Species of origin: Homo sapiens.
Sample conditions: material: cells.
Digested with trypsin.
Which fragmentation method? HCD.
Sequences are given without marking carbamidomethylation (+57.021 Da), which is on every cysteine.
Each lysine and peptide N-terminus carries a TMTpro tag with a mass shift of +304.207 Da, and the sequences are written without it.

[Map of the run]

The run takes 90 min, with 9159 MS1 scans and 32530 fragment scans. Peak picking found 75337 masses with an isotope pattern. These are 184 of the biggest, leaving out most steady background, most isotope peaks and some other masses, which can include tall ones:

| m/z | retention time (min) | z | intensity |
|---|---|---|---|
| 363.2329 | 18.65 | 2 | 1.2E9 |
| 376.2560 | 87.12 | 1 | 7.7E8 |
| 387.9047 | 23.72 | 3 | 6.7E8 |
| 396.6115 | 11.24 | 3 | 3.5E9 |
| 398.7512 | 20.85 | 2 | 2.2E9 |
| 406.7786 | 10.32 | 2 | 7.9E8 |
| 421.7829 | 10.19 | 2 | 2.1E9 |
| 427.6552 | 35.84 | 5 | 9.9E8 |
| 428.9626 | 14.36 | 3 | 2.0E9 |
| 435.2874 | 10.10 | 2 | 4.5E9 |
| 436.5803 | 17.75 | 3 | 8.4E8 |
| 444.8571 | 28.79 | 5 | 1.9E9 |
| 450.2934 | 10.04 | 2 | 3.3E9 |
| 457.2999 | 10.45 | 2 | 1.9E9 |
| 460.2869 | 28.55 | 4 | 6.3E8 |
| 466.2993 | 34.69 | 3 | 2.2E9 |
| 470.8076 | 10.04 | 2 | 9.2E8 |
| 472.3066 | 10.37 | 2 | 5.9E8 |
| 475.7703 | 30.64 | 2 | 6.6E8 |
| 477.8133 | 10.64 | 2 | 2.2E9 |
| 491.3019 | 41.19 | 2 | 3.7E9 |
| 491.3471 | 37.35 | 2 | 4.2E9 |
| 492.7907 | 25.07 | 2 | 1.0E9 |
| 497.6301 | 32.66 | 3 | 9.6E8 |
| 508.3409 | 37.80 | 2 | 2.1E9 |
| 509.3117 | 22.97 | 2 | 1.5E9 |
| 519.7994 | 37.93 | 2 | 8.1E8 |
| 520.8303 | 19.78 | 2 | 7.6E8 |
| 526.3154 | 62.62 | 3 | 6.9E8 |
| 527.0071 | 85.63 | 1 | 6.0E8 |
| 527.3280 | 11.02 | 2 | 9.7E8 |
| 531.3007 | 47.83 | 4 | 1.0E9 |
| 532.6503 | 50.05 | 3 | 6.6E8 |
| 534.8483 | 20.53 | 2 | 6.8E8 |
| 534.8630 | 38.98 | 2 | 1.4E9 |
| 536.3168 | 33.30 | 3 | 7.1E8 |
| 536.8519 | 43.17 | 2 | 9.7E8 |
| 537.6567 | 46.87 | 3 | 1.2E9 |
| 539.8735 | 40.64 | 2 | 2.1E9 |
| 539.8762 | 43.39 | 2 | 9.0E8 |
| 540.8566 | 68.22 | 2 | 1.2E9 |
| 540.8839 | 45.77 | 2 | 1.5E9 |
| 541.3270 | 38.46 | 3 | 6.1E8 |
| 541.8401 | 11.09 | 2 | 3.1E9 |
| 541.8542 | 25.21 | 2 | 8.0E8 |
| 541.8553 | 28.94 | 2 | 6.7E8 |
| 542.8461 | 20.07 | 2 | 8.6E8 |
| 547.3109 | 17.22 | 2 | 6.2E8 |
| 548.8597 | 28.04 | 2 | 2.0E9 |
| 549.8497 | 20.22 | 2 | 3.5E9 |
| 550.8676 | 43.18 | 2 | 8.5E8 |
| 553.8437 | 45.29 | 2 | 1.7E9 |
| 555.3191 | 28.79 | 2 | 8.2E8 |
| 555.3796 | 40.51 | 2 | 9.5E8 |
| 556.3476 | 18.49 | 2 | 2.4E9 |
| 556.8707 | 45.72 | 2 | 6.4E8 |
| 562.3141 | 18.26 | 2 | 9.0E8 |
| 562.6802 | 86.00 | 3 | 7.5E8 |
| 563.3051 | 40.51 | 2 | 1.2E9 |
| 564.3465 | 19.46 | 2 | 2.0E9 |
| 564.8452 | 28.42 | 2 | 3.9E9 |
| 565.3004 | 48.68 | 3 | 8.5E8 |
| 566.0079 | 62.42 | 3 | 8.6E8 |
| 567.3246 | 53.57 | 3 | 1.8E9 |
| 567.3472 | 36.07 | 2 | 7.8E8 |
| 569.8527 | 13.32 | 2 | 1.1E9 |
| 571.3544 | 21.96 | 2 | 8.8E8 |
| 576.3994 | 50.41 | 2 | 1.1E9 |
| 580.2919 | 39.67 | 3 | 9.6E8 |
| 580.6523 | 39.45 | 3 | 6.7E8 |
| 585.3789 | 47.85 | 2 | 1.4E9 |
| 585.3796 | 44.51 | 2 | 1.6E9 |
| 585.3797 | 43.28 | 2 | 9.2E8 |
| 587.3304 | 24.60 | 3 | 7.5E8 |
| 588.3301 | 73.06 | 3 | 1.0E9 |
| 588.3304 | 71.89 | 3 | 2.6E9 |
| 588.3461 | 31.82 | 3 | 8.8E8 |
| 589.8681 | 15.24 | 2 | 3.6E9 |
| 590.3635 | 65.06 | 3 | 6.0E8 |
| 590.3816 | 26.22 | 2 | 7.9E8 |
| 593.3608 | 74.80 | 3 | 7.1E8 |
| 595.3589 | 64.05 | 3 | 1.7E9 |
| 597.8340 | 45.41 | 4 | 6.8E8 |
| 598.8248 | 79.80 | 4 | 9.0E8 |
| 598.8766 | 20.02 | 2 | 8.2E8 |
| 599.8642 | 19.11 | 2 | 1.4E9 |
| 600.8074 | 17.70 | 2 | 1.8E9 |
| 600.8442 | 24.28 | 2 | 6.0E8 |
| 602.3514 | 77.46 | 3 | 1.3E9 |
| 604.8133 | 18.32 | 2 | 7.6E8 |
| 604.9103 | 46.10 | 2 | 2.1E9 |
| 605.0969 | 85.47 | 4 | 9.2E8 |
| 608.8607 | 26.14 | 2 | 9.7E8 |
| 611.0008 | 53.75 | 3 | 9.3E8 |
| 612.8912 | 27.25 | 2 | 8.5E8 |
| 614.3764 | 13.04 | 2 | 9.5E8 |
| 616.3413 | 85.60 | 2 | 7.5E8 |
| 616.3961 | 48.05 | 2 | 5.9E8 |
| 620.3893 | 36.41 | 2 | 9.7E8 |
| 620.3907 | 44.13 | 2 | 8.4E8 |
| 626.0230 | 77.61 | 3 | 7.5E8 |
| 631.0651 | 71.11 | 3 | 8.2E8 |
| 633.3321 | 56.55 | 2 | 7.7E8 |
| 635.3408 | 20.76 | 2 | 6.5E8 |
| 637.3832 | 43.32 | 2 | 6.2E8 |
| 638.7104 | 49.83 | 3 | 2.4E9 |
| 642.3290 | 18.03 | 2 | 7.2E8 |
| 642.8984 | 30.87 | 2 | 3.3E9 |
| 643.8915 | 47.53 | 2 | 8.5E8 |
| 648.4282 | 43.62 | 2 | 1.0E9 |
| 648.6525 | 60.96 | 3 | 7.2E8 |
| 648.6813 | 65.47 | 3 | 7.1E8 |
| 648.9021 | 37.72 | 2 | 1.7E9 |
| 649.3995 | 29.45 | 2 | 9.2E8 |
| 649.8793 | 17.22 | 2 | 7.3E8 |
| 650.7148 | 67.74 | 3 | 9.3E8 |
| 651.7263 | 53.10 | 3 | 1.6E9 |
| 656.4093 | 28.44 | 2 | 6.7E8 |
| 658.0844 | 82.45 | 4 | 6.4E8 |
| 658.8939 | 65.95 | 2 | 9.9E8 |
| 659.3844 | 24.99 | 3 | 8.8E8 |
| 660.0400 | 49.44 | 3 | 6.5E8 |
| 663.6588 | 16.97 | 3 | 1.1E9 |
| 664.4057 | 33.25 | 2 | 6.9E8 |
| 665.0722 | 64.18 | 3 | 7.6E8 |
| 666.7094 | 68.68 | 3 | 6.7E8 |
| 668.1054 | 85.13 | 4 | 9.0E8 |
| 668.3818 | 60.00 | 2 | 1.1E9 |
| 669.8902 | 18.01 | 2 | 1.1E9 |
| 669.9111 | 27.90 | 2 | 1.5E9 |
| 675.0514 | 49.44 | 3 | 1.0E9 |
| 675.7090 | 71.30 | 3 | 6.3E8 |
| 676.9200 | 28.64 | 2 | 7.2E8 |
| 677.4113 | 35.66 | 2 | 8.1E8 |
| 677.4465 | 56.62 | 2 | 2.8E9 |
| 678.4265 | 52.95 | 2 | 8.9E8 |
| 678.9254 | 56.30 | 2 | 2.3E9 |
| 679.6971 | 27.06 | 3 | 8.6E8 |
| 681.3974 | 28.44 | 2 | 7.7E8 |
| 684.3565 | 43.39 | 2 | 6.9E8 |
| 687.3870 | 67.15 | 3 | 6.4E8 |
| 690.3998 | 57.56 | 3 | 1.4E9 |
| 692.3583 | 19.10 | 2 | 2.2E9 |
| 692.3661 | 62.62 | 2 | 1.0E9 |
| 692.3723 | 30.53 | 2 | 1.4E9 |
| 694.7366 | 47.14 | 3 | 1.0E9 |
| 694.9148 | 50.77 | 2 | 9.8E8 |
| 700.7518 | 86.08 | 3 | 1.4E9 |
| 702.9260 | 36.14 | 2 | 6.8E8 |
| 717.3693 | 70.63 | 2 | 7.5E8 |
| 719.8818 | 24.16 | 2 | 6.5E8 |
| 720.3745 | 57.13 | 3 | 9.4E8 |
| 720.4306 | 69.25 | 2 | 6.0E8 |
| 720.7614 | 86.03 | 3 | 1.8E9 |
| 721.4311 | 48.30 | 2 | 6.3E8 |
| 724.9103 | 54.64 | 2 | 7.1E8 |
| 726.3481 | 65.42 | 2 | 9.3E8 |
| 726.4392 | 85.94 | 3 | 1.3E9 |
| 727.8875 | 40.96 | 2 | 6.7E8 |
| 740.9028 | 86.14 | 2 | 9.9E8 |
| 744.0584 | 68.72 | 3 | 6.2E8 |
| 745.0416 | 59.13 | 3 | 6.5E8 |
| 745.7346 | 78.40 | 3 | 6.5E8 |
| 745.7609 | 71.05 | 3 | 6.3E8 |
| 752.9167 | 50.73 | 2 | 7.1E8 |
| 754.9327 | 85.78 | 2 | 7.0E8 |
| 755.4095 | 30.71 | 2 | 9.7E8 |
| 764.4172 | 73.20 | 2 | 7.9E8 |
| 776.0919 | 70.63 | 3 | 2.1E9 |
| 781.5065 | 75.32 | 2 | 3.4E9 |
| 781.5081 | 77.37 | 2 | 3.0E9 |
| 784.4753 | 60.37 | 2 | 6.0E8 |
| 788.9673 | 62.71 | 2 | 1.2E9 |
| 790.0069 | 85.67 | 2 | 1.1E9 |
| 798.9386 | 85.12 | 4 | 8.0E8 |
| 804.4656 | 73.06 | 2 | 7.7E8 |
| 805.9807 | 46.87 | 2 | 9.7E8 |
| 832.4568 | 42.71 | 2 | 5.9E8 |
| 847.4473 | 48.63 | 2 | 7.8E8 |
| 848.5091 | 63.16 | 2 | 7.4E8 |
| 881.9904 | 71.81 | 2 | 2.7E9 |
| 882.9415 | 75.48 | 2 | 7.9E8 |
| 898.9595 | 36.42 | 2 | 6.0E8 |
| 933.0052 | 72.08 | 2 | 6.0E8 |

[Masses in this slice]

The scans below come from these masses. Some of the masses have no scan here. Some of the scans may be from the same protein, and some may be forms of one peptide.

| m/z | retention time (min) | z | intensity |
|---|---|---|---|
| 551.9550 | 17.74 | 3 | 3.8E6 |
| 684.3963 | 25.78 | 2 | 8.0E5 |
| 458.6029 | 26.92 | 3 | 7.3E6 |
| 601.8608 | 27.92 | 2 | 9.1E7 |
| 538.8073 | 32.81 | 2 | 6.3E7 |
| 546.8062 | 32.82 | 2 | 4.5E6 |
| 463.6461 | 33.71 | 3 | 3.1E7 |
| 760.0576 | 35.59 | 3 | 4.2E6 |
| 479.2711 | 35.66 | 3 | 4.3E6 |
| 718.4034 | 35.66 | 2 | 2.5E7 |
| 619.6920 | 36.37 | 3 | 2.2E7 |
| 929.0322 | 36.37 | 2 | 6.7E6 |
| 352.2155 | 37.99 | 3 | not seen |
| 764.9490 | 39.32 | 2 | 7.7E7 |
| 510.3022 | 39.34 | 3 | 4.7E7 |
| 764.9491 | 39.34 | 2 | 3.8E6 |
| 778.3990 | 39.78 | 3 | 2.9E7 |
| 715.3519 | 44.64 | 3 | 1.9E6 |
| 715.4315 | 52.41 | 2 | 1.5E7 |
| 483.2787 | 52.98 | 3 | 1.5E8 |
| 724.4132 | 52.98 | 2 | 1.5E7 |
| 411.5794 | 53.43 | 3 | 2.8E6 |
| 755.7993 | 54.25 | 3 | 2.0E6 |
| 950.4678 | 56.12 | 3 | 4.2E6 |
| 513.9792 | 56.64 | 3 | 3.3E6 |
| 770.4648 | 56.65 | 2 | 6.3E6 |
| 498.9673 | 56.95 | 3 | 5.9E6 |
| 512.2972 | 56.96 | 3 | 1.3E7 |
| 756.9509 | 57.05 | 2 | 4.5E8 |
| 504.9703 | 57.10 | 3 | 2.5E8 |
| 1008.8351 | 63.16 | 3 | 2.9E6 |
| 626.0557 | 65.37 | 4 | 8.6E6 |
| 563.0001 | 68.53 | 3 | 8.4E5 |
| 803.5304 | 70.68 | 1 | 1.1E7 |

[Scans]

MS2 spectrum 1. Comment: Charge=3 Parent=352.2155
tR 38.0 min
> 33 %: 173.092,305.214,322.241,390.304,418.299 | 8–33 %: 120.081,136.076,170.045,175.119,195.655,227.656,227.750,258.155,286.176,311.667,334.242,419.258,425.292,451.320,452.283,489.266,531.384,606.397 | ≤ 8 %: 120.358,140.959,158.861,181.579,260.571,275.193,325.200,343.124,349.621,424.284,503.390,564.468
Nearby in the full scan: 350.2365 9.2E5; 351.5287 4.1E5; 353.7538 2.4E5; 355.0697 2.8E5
Peak annotations: none made
Match: no confident match

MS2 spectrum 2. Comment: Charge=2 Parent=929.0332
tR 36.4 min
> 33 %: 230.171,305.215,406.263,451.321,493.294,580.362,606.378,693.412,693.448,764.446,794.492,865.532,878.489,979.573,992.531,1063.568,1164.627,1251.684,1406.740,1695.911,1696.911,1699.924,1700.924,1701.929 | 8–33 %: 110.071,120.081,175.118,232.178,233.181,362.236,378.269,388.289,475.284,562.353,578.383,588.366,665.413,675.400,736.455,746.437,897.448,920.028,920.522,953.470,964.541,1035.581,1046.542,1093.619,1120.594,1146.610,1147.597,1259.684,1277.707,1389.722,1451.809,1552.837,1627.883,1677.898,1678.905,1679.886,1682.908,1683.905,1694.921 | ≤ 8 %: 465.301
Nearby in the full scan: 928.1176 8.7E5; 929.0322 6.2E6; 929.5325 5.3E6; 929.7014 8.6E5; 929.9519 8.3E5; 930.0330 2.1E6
Peak annotations: 451.321 y1 +K | 580.362 y2 +E | 693.448 y3 +L | 794.492 y4 +T | 865.532 y5 +A | 979.573 y6 +N | 1093.619 y7 +N | 1251.684 y9 +SA | 1451.809 y11 +SL | 406.263 b1 +T | 493.294 b2 +S | 606.378 b3 +L | 693.412 b4 +S | 764.446 b5 +A | 878.489 b6 +N | 992.531 b7 +N | 1063.568 b8 +A | 1164.627 b9 +T | 1277.707 b10 +L | 1406.740 b11 +E | 562.353 y2-H2O | 475.284 b2-H2O | 588.366 b3-H2O | 675.400 b4-H2O | 746.437 b5-H2O | 1046.542 b8-NH3 | 1146.610 b9-H2O | 1147.597 b9-NH3 | 1259.684 b10-H2O | 1389.722 b11-NH3 | 378.269 a1 | 465.301 a2 | 578.383 a3 | 665.413 a4 | 736.455 a5 | 964.541 a7 | 1035.581 a8 | 920.028 parent-H2O^2 | 920.522 parent-NH3^2 | 305.215 cleaved tag
Match: TSLSANNATLEK - very high
Protein: Hyaluronan mediated motility receptor (HMMR, O75330)

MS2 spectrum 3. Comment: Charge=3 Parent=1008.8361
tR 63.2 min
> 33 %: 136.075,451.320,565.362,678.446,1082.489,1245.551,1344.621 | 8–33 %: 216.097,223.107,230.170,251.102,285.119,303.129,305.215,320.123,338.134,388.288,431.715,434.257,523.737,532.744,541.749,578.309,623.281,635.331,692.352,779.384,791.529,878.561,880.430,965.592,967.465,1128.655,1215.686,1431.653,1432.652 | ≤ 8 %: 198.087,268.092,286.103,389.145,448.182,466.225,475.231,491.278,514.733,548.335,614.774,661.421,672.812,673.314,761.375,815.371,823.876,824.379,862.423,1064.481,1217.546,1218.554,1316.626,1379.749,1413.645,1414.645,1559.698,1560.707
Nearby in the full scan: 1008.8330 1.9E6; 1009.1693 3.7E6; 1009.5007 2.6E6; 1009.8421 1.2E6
Peak annotations: 451.320 y1 +K | 565.362 y2 +N | 678.446 y3 +L | 791.529 y4 +I | 878.561 y5 +S | 965.592 y6 +S | 1128.655 y7 +Y | 1215.686 y8 +S | 434.257 b1 +E | 491.278 b2 +G | 578.309 b3 +S | 635.331 b4 +G | 692.352 b5 +G | 779.384 b6 +S | 880.430 b7 +T | 967.465 b8 +S | 1082.489 b9 +D | 1245.551 b10 +Y | 1344.621 b11 +V | 1431.653 b12 +S | 1559.698 b13 +Q | 548.335 y2-NH3 | 661.421 y3-NH3 | 761.375 b6-H2O | 862.423 b7-H2O | 1064.481 b9-H2O | 1413.645 b12-H2O | 1316.626 a11 | 198.087 SQ-H2O internal | 216.097 SQ internal | 223.107 SY-CO internal | 251.102 SY internal | 285.119 SQS-H2O internal | 303.129 SQS internal | 320.123 SYS-H2O internal | 338.134 SYS internal | 136.075 Imm-Y | 305.215 cleaved tag | 1414.645 b12-H2O M+1 | 1432.652 b12 M+1 | 1560.707 b13 M+1
Match: EGSGGSTSDYVSQSYSYSSILNK - very high
Protein: Ubiquitin carboxyl-terminal hydrolase 47 (USP47, Q96K76)

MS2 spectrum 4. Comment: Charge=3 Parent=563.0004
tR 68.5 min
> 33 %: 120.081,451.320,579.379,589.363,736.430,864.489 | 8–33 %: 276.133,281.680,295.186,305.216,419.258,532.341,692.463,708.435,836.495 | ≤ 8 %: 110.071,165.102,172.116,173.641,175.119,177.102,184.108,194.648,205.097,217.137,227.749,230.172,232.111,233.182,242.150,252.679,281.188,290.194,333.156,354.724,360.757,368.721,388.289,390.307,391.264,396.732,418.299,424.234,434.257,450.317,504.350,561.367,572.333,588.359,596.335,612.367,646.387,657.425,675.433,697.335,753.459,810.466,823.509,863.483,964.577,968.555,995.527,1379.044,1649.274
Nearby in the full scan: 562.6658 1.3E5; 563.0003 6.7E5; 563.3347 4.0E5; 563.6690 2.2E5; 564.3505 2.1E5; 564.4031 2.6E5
Peak annotations: 451.320 y1 +K | 579.379 y2 +Q | 290.194 y2^2 | 692.463 y3 +L | 823.509 y4 +M | 419.258 b1 +N | 532.341 b2 +L | 589.363 b3 +G | 736.430 b4 +F | 864.489 b5 +Q | 995.527 b6 +M | 281.680 y2-NH3^2 | 675.433 y3-NH3 | 572.333 b3-NH3 | 391.264 a1 | 504.350 a2 | 561.367 a3 | 708.435 a4 | 836.495 a5 | 177.102 GF-CO internal | 205.097 GF internal | 242.150 LQ internal | 276.133 FQ internal | 333.156 GFQ internal | 120.081 Imm-F | 305.216 cleaved tag
Match: NLGFQMLQK - very high
Protein: SURP and G-patch domain-containing protein 2 (SUGP2, Q8IX01)

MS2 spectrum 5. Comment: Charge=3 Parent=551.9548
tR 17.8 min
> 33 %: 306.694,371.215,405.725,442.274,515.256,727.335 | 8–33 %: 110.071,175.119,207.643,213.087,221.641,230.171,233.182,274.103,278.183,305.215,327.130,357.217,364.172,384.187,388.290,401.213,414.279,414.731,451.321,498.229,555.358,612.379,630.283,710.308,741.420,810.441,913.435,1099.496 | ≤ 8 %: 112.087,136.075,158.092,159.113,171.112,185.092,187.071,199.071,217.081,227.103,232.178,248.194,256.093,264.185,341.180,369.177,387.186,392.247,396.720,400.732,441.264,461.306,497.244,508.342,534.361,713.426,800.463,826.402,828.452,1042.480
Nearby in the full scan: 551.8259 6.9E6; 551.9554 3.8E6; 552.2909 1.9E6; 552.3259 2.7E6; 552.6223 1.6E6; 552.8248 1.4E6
Peak annotations: 175.119 y1 +R | 401.213 y3 +PE | 515.256 y4 +N | 630.283 y5 +D | 727.335 y6 +P | 364.172 y6^2 | 826.402 y7 +V | 913.435 y8 +S | 1042.480 y9 +E | 1099.496 y10 +G | 442.274 b1 +H | 221.641 b1^2 | 555.358 b2 +L | 278.183 b2^2 | 612.379 b3 +G | 306.694 b3^2 | 741.420 b4 +E | 371.215 b4^2 | 828.452 b5 +S | 414.731 b5^2 | 158.092 y1-NH3 | 384.187 y3-NH3 | 497.244 y4-H2O | 498.229 y4-NH3 | 710.308 y6-NH3 | 810.441 b5-H2O | 405.725 b5-H2O^2 | 414.279 a1 | 713.426 a4 | 800.463 a5 | 171.112 LG internal | 185.092 PD-CO internal | 187.071 GE internal | 199.071 ES-H2O internal | 213.087 PD internal | 217.081 ES internal | 227.103 PE internal | 256.093 GES-H2O internal | 274.103 GES internal | 327.130 PDN internal | 387.186 LGES internal | 110.071 Imm-H | 112.087 Imm-R-NH3 | 305.215 cleaved tag
Match: HLGESVPDNPER - very high
Protein: Butyrophilin subfamily 2 member A1 (BTN2A1, Q7KYR7)

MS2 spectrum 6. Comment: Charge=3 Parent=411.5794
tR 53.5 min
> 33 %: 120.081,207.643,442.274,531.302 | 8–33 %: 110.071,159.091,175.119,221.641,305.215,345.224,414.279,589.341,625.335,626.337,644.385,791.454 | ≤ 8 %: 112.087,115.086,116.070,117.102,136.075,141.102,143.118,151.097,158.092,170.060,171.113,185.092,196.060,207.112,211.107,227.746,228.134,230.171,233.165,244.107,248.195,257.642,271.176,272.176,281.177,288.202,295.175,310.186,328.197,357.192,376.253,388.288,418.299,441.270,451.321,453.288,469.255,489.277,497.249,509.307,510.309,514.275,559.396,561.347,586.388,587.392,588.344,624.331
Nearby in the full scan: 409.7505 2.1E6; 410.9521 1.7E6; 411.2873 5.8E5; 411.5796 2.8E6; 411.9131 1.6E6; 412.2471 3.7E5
Peak annotations: 175.119 y1 +R | 288.202 y2 +L | 345.224 y3 +G | 531.302 y4 +W | 644.385 y5 +L | 791.454 y6 +F | 442.274 b1 +H | 221.641 b1^2 | 589.341 b2 +F | 295.175 b2^2 | 158.092 y1-NH3 | 271.176 y2-NH3 | 328.197 y3-NH3 | 514.275 y4-NH3 | 257.642 y4-NH3^2 | 414.279 a1 | 561.347 a2 | 143.118 GL-CO internal | 171.113 GL internal | 244.107 WG internal | 357.192 LWG internal | 110.071 Imm-H | 112.087 Imm-R-NH3 | 120.081 Imm-F | 159.091 Imm-W | 305.215 cleaved tag
Match: HFLWGLR - very high
Protein: Ras-associating and dilute domain-containing protein (RADIL, Q96JH8)

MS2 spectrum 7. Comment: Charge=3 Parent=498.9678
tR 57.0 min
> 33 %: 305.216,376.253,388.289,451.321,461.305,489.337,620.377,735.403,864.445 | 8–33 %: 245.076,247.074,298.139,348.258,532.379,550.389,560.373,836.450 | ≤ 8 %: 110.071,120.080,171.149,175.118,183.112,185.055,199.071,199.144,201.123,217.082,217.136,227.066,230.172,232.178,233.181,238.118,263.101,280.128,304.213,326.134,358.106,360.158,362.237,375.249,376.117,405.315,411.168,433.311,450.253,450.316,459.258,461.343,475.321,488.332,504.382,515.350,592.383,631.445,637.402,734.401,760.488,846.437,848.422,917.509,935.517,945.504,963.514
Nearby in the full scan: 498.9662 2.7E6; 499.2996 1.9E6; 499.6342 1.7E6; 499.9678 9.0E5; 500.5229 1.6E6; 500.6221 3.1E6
Peak annotations: none made
Match: unassigned

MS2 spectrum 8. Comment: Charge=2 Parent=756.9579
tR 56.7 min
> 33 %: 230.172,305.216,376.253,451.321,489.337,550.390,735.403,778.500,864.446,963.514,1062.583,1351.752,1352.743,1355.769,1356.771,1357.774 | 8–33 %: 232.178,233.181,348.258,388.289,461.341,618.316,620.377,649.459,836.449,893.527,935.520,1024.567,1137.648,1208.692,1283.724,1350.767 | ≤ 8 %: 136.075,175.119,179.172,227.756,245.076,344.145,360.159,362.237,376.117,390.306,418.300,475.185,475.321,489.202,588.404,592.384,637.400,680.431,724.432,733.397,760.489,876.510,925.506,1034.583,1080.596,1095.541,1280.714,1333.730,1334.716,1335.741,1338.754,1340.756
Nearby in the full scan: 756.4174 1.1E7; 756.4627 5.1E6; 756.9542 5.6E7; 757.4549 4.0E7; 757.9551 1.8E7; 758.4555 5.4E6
Peak annotations: 451.321 y1 +K | 550.390 y2 +V | 649.459 y3 +V | 778.500 y4 +E | 893.527 y5 +D | 1024.567 y6 +M | 1137.648 y7 +L | 376.253 b1 +A | 489.337 b2 +L | 620.377 b3 +M | 735.403 b4 +D | 864.446 b5 +E | 963.514 b6 +V | 1062.583 b7 +V | 760.489 y4-H2O | 348.258 a1 | 461.341 a2 | 592.384 a3 | 836.449 a5 | 935.520 a6 | 1034.583 a7 | 245.076 DE internal | 344.145 DEV internal | 360.159 LMD internal | 376.117 MDE internal | 475.185 MDEV internal | 489.202 LMDE internal | 305.216 cleaved tag
Match: ALMDEVVK - high
Protein: Phosphoglycerate kinase 1 (PGK1, P00558)

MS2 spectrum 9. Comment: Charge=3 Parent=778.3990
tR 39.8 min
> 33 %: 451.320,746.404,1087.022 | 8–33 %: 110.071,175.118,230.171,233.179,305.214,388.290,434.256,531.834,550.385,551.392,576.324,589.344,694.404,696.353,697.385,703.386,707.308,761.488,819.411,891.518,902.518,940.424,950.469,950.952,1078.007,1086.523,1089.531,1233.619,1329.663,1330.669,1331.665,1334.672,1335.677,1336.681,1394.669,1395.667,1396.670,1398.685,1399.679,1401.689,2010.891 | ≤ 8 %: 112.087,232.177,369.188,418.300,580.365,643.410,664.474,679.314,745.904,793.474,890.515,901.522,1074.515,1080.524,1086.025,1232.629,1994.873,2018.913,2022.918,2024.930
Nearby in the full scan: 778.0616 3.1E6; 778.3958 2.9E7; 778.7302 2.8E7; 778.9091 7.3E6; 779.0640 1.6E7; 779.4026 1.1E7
Peak annotations: 451.320 y1 +K | 580.365 y2 +E | 694.404 y3 +N | 793.474 y4 +V | 531.834 y6^2 +RL | 589.344 y7^2 +D | 697.385 y9^2 +SE | 819.411 y11^2 +ED | 950.469 y13^2 +FD | 434.256 b1 +E | 696.353 b3 +FD | 940.424 b5 +ED | 112.087 Imm-R-NH3 | 305.214 cleaved tag
Match: EFDEDSEDRLVNEK - very high
Protein: Septin-9 (SEPTIN9, Q9UHD8)

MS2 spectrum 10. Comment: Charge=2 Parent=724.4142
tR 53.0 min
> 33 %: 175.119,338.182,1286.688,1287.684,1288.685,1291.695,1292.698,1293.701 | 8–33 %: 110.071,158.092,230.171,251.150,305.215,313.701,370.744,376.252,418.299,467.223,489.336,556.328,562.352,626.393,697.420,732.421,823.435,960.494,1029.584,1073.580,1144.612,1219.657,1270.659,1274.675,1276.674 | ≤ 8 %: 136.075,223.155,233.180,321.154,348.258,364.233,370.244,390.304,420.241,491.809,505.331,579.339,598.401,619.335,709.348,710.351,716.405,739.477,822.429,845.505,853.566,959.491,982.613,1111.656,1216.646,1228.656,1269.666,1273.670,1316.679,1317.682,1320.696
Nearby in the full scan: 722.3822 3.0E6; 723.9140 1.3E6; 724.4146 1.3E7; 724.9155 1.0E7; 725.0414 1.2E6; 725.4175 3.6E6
Peak annotations: 175.119 y1 +R | 338.182 y2 +Y | 467.223 y3 +E | 709.348 y5 +LE | 822.429 y6 +L | 959.491 y7 +H | 376.252 b1 +A | 489.336 b2 +L | 626.393 b3 +H | 739.477 b4 +L | 370.244 b4^2 | 158.092 y1-NH3 | 321.154 y2-NH3 | 348.258 a1 | 598.401 a3 | 364.233 LHL internal | 110.071 Imm-H | 136.075 Imm-Y | 305.215 cleaved tag
Match: ALHLLEEYR - very high
Protein: Disks large homolog 1 (DLG1, Q12959)

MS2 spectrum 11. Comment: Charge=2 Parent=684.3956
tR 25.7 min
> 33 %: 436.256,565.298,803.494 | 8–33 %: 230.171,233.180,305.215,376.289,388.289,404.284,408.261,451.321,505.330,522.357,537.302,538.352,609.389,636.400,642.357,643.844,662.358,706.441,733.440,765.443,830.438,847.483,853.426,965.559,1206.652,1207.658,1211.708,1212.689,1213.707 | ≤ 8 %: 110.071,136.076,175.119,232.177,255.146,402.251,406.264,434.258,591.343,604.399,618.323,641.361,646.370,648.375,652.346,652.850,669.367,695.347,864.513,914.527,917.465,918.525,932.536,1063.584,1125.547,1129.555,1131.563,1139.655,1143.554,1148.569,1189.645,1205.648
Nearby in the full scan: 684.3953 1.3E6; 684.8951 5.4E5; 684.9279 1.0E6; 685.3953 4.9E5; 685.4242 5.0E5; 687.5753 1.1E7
Peak annotations: 451.321 y1 +K | 538.352 y2 +S | 609.389 y3 +A | 706.441 y4 +P | 803.494 y5 +P | 402.251 y5^2 | 932.536 y6 +E | 436.256 b1 +M | 565.298 b2 +E | 830.438 b5 +PPA | 917.465 b6 +S | 914.527 y6-H2O | 408.261 a1 | 537.302 a2 | 305.215 cleaved tag
Match: MEPPASK - very high
Protein: Septin-9 (SEPTIN9, Q9UHD8)

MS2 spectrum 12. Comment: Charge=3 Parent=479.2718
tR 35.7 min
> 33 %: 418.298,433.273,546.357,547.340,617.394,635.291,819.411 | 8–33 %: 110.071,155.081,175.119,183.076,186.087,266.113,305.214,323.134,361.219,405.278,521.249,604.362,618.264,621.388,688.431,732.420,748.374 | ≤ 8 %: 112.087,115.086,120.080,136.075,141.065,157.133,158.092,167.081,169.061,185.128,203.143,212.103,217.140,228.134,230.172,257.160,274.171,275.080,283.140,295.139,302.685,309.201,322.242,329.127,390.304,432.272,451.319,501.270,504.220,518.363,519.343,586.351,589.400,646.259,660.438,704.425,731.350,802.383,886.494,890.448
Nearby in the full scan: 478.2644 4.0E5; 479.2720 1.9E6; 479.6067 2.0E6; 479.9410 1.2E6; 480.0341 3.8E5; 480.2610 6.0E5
Peak annotations: 175.119 y1 +R | 361.219 y3 +SV | 521.249 y4 +C | 635.291 y5 +N | 748.374 y6 +L | 819.411 y7 +A | 890.448 y8 +A | 433.273 b1 +Q | 546.357 b2 +L | 617.394 b3 +A | 688.431 b4 +A | 158.092 y1-NH3 | 257.160 y2-NH3 | 504.220 y4-NH3 | 618.264 y5-NH3 | 731.350 y6-NH3 | 802.383 y7-NH3 | 405.278 a1 | 518.363 a2 | 589.400 a3 | 660.438 a4 | 157.133 LA-CO internal | 185.128 LA internal | 228.134 LN internal | 275.080 NC internal | 112.087 Imm-R-NH3 | 305.214 cleaved tag
Match: QLAALNCSVR - very high
Protein: Nuclear pore complex protein Nup50 (NUP50, Q9UKX7)

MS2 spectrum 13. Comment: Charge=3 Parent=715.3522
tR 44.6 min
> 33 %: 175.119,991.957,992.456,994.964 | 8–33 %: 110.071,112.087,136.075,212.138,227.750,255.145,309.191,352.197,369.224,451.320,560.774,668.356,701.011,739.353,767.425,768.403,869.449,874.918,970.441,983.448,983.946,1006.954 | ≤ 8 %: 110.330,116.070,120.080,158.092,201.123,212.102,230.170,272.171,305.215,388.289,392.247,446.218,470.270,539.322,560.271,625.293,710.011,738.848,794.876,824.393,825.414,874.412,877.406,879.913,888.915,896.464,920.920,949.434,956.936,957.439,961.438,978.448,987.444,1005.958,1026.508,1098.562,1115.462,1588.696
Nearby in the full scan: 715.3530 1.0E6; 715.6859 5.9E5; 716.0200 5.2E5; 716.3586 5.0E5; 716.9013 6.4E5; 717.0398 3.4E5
Peak annotations: 175.119 y1 +R | 272.171 y2 +P | 369.224 y3 +P | 470.270 y4 +T | 768.403 y7 +PNS | 869.449 y8 +T | 560.271 y10^2 +VE[+21.9819] | 738.848 y13^2 +VEE | 392.247 b1 +S | 539.322 b2 +F | 668.356 b3 +E | 767.425 b4 +V | 896.464 b5 +E | 158.092 y1-NH3 | 255.145 y2-NH3 | 352.197 y3-NH3 | 1588.696 y14-NH3 | 112.087 Imm-R-NH3 | 120.080 Imm-F | 305.215 cleaved tag
Match: SFEVEEVETPNSTPPR, carrying a sodium ion in place of a proton (+21.982 Da) at an undetermined site - high
Protein: Septin-9 (SEPTIN9, Q9UHD8)

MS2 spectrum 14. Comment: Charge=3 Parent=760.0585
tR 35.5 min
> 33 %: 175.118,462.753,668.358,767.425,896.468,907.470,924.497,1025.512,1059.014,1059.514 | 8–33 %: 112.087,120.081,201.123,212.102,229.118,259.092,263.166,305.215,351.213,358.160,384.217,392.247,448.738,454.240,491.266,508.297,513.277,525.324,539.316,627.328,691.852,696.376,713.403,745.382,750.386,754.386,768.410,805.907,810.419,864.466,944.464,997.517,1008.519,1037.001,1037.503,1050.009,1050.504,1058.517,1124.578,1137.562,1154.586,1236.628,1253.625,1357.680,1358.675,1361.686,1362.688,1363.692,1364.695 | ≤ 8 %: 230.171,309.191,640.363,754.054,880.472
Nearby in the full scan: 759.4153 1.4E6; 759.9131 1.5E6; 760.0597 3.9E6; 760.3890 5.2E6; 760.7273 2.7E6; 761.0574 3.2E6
Relative to scan 13, the neutral mass is about 134.12 Da heavier. Recurring here: that scan's b1, b2, b3, b4, b5 and y1. Moved by the same mass, divided by the ion's charge: that scan's y10^2 to 627.328 (y11^2 here), y13^2 to 805.907 (y14^2 here).
Peak annotations: 175.118 y1 +R | 525.324 y4 +PPR | 263.166 y4^2 | 713.403 y6 +ST | 924.497 y8 +PN | 462.753 y8^2 | 513.277 y9^2 +T | 1154.586 y10 +E | 627.328 y11^2 +V | 691.852 y12^2 +E | 805.907 y14^2 +VE | 392.247 b1 +S | 539.316 b2 +F | 668.358 b3 +E | 767.425 b4 +V | 896.468 b5 +E | 1025.512 b6 +E | 1124.578 b7 +V | 1253.625 b8 +E | 508.297 y4-NH3 | 696.376 y6-NH3 | 810.419 y7-NH3 | 907.470 y8-NH3 | 454.240 y8-NH3^2 | 1008.519 y9-NH3 | 1137.562 y10-NH3 | 1236.628 y11-NH3 | 1364.695 y12-H2O | 640.363 a3 | 997.517 a6 | 754.054 parent-H2O^3 | 754.386 parent-NH3^3 | 201.123 EV-CO internal | 212.102 PN internal | 229.118 EV internal | 259.092 EE internal | 351.213 PPR internal | 358.160 EVE internal | 112.087 Imm-R-NH3 | 120.081 Imm-F | 305.215 cleaved tag
Match: SFEVEEVETPNSTPPRR - very high
Protein: Septin-9 (SEPTIN9, Q9UHD8)

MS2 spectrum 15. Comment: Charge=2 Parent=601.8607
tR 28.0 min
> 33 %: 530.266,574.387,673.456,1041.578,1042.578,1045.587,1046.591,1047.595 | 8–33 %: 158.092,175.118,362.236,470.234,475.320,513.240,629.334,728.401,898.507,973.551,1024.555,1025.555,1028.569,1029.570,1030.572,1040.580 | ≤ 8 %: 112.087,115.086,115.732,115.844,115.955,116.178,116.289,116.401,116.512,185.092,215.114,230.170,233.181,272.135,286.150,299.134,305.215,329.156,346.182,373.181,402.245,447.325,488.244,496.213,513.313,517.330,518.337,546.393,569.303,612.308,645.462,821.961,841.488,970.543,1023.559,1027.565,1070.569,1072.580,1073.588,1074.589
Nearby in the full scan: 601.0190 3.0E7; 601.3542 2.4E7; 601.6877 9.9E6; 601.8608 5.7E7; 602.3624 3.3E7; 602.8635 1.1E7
Peak annotations: 175.118 y1 +R | 346.182 y4 +GGG | 530.266 y6 +PS | 629.334 y7 +V | 728.401 y8 +V | 841.488 y9 +L | 362.236 b1 +G | 475.320 b2 +L | 574.387 b3 +V | 673.456 b4 +V | 158.092 y1-NH3 | 215.114 y2-NH3 | 272.135 y3-NH3 | 329.156 y4-NH3 | 513.240 y6-NH3 | 612.308 y7-NH3 | 447.325 a2 | 546.393 a3 | 645.462 a4 | 299.134 PSGG internal | 112.087 Imm-R-NH3 | 305.215 cleaved tag
Match: GLVVPSGGGR - very high
Protein: Nuclear pore complex protein Nup50 (NUP50, Q9UKX7)

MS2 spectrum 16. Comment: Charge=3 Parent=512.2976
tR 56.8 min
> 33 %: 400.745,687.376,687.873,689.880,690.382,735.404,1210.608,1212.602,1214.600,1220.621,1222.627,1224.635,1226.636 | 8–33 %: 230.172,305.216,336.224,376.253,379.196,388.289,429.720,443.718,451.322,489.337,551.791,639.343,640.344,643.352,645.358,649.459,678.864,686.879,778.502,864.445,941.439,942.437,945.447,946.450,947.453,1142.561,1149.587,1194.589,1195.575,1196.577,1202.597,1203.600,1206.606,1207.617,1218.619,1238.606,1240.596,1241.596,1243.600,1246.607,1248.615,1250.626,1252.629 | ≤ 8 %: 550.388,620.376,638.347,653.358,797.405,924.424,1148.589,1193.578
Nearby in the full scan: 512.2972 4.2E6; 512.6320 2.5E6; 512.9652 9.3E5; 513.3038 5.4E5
Peak annotations: none made
Match: unknown

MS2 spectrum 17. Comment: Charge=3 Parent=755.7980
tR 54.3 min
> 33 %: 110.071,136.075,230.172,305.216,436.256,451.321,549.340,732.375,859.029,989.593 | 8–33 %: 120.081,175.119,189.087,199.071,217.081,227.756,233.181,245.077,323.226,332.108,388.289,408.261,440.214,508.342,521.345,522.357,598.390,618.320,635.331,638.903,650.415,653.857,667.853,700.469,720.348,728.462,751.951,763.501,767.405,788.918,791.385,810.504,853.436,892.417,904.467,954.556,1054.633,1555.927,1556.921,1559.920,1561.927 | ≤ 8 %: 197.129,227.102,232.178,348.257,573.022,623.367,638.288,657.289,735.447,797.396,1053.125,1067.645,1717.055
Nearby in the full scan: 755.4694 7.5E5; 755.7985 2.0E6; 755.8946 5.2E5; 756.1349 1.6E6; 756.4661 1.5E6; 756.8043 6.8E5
Peak annotations: 451.321 y1 +K | 522.357 y2 +A | 650.415 y3 +Q | 763.501 y4 +I | 989.593 y6 +PE | 810.504 y9^2 +PTK | 1717.055 y10 +P | 859.029 y10^2 | 573.022 y10^3 | 436.256 b1 +M | 549.340 b2 +I | 638.903 b6^2 | 751.951 b8^2 +PE | 408.261 a1 | 521.345 a2 | 728.462 PPTK internal | 954.556 PPTKPE internal | 305.216 cleaved tag
Match: MIPPTKPEIQAK - very high
Protein: SURP and G-patch domain-containing protein 2 (SUGP2, Q8IX01)

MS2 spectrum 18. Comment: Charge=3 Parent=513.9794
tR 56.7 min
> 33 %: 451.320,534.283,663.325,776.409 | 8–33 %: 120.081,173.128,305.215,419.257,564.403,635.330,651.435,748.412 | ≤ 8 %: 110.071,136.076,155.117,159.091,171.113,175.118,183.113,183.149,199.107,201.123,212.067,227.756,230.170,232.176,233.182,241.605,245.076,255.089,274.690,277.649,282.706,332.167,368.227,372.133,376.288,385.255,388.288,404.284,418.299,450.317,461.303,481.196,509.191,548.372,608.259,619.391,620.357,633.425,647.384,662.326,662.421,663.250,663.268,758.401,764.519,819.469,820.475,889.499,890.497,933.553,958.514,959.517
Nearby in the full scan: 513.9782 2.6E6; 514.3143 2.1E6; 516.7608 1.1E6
Peak annotations: 451.320 y1 +K | 564.403 y2 +L | 282.706 y2^2 | 651.435 y3 +S | 764.519 y4 +L | 419.257 b1 +N | 534.283 b2 +D | 663.325 b3 +E | 776.409 b4 +I | 889.499 b5 +L | 633.425 y3-H2O | 758.401 b4-H2O | 958.514 b6-H2O | 635.330 a3 | 748.412 a4 | 173.128 LS-CO internal | 183.113 LS-H2O internal | 201.123 LS internal | 245.076 DE internal | 305.215 cleaved tag
Match: NDEILSLK - very high
Protein: Hyaluronan mediated motility receptor (HMMR, O75330)

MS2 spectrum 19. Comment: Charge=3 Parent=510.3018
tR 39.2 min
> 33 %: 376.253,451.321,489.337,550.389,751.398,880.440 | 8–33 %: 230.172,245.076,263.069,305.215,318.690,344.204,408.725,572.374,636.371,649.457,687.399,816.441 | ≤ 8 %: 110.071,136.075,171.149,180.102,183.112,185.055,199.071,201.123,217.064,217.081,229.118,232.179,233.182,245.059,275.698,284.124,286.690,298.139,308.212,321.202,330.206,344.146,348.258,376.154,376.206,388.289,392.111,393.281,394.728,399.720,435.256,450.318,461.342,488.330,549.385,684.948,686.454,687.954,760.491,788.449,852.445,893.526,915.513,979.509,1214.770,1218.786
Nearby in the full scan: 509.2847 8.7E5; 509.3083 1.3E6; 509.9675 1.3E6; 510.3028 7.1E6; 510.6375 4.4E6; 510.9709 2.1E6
Compared with scan 8, this peptide measures about 15.98 Da heavier. Recurring here: scan 8's b1, b2, y1, y2, y3 and y5. Moved by the same mass: scan 8's b3 to 636.371, b4 to 751.398, b5 to 880.440, b6 to 979.509.
Peak annotations: 451.321 y1 +K | 550.389 y2 +V | 275.698 y2^2 | 649.457 y3 +V | 893.526 y5 +DE | 376.253 b1 +A | 489.337 b2 +L | 636.371 b3 +M[+15.9949] | 751.398 b4 +D | 880.440 b5 +E | 979.509 b6 +V | 760.491 y4-H2O | 572.374 b3-CH4SO | 687.399 b4-CH4SO | 816.441 b5-CH4SO | 915.513 b6-CH4SO | 348.258 a1 | 461.342 a2 | 852.445 a5 | 201.123 EV-CO internal | 217.081 DE-CO internal | 229.118 EV internal | 245.076 DE internal | 263.069 M[+15.9949]D internal | 344.146 DEV internal | 376.154 LM[+15.9949]D internal | 392.111 M[+15.9949]DE internal | 305.215 cleaved tag
Match: ALM[+15.9949]DEVVK - very high
Protein: Phosphoglycerate kinase 1 (PGK1, P00558)

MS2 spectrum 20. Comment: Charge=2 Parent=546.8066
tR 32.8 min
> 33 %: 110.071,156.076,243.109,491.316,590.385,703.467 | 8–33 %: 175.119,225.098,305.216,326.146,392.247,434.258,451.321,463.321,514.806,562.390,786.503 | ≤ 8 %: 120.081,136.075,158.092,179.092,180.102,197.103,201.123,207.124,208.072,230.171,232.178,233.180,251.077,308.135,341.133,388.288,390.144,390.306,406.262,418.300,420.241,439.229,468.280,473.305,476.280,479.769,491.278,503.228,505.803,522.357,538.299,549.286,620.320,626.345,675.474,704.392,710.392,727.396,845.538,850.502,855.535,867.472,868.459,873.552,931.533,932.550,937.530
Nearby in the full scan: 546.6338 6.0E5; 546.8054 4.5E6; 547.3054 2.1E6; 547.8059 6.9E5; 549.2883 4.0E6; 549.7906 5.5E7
Peak annotations: 156.076 y1 +H | 243.109 y2 +S | 390.144 y3 +M[+15.9949] | 503.228 y4 +L | 392.247 b1 +S | 491.316 b2 +V | 590.385 b3 +V | 703.467 b4 +L | 850.502 b5 +M[+15.9949] | 937.530 b6 +S | 225.098 y2-H2O | 326.146 y3-CH4SO | 439.229 y4-CH4SO | 538.299 y5-CH4SO | 473.305 b2-H2O | 786.503 b5-CH4SO | 463.321 a2 | 562.390 a3 | 675.474 a4 | 514.806 parent-CH4SO^2 | 110.071 Imm-H | 305.216 cleaved tag
Match: SVVLM[+15.9949]SH - very high
Protein: Phosphoglycerate kinase 1 (PGK1, P00558)

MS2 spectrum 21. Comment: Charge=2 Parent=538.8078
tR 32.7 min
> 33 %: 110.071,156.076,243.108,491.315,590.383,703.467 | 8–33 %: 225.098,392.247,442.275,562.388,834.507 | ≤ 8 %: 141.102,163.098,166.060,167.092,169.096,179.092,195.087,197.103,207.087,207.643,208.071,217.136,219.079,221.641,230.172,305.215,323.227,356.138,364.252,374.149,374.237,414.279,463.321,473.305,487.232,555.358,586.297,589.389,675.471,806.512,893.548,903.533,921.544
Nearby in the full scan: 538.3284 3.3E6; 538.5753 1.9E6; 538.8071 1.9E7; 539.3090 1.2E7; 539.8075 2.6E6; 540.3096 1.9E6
Against scan 20, this peptide measures about 16.00 Da lighter. Shared peaks include scan 20's b1, b2, b3, b4, y1 and y2. Moved by the same mass: that scan's b5 to 834.507, b6 to 921.544, y3 to 374.149, y4 to 487.232.
Peak annotations: 156.076 y1 +H | 243.108 y2 +S | 374.149 y3 +M | 487.232 y4 +L | 586.297 y5 +V | 392.247 b1 +S | 491.315 b2 +V | 590.383 b3 +V | 703.467 b4 +L | 834.507 b5 +M | 921.544 b6 +S | 225.098 y2-H2O | 356.138 y3-H2O | 473.305 b2-H2O | 903.533 b6-H2O | 364.252 a1 | 463.321 a2 | 562.388 a3 | 675.471 a4 | 806.512 a5 | 893.548 a6 | 219.079 MS internal | 110.071 Imm-H | 305.215 cleaved tag
Match: SVVLMSH - very high
Protein: Phosphoglycerate kinase 1 (PGK1, P00558)

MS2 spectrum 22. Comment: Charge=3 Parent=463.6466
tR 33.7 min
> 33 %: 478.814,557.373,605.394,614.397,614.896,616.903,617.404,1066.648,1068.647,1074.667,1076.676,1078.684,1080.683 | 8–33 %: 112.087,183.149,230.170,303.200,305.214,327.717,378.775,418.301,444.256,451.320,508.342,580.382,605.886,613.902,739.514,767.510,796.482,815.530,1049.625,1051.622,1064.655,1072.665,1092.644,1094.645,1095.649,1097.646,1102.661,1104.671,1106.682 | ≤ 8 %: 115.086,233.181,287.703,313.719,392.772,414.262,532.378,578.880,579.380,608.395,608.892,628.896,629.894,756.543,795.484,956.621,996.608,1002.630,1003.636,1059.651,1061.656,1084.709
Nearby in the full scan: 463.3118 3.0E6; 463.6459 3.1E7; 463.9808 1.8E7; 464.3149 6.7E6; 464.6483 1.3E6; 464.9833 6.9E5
Peak annotations: 451.320 y1 +K | 508.342 y2 +G | 605.394 y3 +P | 303.200 y3^2 | 815.530 y5 +PL | 418.301 b1 +L | 287.703 b2^2 +R | 392.772 b4^2 +PL | 557.373 b2-NH3 | 327.717 b3-NH3^2 | 767.510 b4-NH3 | 112.087 Imm-R-NH3 | 305.214 cleaved tag
Match: LRPLPGK - very high
Protein: Receptor-type tyrosine-protein phosphatase gamma (PTPRG, P23470)

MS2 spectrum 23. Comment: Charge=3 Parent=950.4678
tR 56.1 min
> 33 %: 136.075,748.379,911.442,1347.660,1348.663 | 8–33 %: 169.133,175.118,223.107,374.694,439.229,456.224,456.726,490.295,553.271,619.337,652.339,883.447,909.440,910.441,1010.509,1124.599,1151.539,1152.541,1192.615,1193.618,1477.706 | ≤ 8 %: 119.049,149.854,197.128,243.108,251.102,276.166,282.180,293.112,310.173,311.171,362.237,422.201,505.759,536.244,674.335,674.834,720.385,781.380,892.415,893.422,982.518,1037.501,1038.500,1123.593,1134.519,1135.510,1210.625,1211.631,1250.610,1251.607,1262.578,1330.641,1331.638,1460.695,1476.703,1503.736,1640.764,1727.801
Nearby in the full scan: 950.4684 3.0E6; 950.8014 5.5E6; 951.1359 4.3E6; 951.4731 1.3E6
Peak annotations: 175.118 y1 +R | 276.166 y2 +T | 439.229 y3 +Y | 553.271 y4 +N | 652.339 y5 +V | 781.380 y6 +E | 909.440 y7 +Q | 1037.501 y8 +Q | 1151.539 y9 +N | 1250.610 y10 +V | 1347.660 y11 +P | 674.335 y11^2 | 1476.703 y12 +E | 362.237 b1 +G | 490.295 b2 +Q | 619.337 b3 +E | 748.379 b4 +E | 911.442 b5 +Y | 1010.509 b6 +V | 1123.593 b7 +L | 1210.625 b8 +S | 422.201 y3-NH3 | 536.244 y4-NH3 | 892.415 y7-NH3 | 1134.519 y9-NH3 | 1330.641 y11-NH3 | 893.422 b5-H2O | 1192.615 b8-H2O | 720.385 a4 | 883.447 a5 | 982.518 a6 | 169.133 PV-CO internal | 197.128 PV internal | 223.107 SY-CO internal | 243.108 NQ internal | 251.102 SY internal | 293.112 EY internal | 311.171 PVN internal | 136.075 Imm-Y | 674.834 y11^2 M+1 | 910.441 y7 M+1 | 1038.500 y8 M+1 | 1124.599 b7 M+1 | 1152.541 y9 M+1 | 1193.618 b8-H2O M+1 | 1211.631 b8 M+1 | 1251.607 y10 M+1 | 1348.663 y11 M+1
Match: GQEEYVLSYEPVNQQEVNYTR - very high
Protein: Disks large homolog 1 (DLG1, Q12959)

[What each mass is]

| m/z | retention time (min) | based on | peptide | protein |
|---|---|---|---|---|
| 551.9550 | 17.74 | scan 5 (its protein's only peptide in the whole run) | HLGESVPDNPER | BTN2A1 (rests on one peptide) |
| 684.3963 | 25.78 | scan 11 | MEPPASK | SEPTIN9 |
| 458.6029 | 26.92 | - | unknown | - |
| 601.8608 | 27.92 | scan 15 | GLVVPSGGGR | NUP50 |
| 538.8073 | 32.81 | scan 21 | SVVLMSH | PGK1 |
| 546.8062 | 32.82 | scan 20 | SVVLM[+15.9949]SH | PGK1 |
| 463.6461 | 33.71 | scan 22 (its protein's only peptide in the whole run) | LRPLPGK | PTPRG (rests on one peptide) |
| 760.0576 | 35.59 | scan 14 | SFEVEEVETPNSTPPRR | SEPTIN9 |
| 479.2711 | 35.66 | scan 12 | QLAALNCSVR | NUP50 |
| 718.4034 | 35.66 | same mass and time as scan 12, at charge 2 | QLAALNCSVR | NUP50 |
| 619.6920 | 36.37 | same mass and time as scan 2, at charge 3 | TSLSANNATLEK | HMMR |
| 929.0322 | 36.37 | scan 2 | TSLSANNATLEK | HMMR |
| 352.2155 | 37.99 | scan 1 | unknown | - |
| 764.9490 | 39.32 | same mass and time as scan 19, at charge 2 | ALM[+15.9949]DEVVK | PGK1 |
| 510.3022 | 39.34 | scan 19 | ALM[+15.9949]DEVVK | PGK1 |
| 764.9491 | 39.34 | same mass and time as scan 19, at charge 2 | ALM[+15.9949]DEVVK | PGK1 |
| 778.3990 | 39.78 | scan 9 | EFDEDSEDRLVNEK | SEPTIN9 |
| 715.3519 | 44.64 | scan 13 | SFEVEEVETPNSTPPR plus a sodium ion in place of a proton (+21.982 Da), site not determined | SEPTIN9 |
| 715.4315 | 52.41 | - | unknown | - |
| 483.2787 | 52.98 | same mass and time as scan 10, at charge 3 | ALHLLEEYR | DLG1 |
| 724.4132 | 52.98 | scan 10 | ALHLLEEYR | DLG1 |
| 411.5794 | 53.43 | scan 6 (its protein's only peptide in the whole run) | HFLWGLR | RADIL (rests on one peptide) |
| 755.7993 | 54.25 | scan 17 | MIPPTKPEIQAK | SUGP2 |
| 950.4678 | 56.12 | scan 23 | GQEEYVLSYEPVNQQEVNYTR | DLG1 |
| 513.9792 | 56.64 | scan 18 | NDEILSLK | HMMR |
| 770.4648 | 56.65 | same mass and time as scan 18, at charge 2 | NDEILSLK | HMMR |
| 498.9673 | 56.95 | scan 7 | unknown | - |
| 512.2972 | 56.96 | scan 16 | unknown | - |
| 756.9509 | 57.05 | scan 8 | ALMDEVVK | PGK1 |
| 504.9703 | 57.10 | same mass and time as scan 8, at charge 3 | ALMDEVVK | PGK1 |
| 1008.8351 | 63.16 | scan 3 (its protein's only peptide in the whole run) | EGSGGSTSDYVSQSYSYSSILNK | USP47 (rests on one peptide) |
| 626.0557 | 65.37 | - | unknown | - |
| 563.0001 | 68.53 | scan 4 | NLGFQMLQK | SUGP2 |
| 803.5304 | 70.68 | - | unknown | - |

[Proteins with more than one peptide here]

- Scans 2 and 18: 2 peptides of Hyaluronan mediated motility receptor (HMMR, O75330). These scans cover residues 127-138 and 265-272 of its 724 residues.
- Scans 4 and 17: 2 peptides of SURP and G-patch domain-containing protein 2 (SUGP2, Q8IX01). These scans cover residues 558-569 and 1013-1021 of its 1082 residues.
- Scans 8, 19, 20 and 21: 2 peptides of Phosphoglycerate kinase 1 (PGK1, P00558). These scans cover residues 57-63 and 354-361 of its 417 residues.
- Scans 9, 11, 13 and 14: 4 peptides of Septin-9 (SEPTIN9, Q9UHD8). These scans cover residues 30-46, 165-171 and 477-490 of its 586 residues.
- Scans 10 and 23: 2 peptides of Disks large homolog 1 (DLG1, Q12959). These scans cover residues 11-19 and 695-715 of its 904 residues.
- Scans 12 and 15: 2 peptides of Nuclear pore complex protein Nup50 (NUP50, Q9UKX7). These scans cover residues 63-72 and 159-168 of its 468 residues.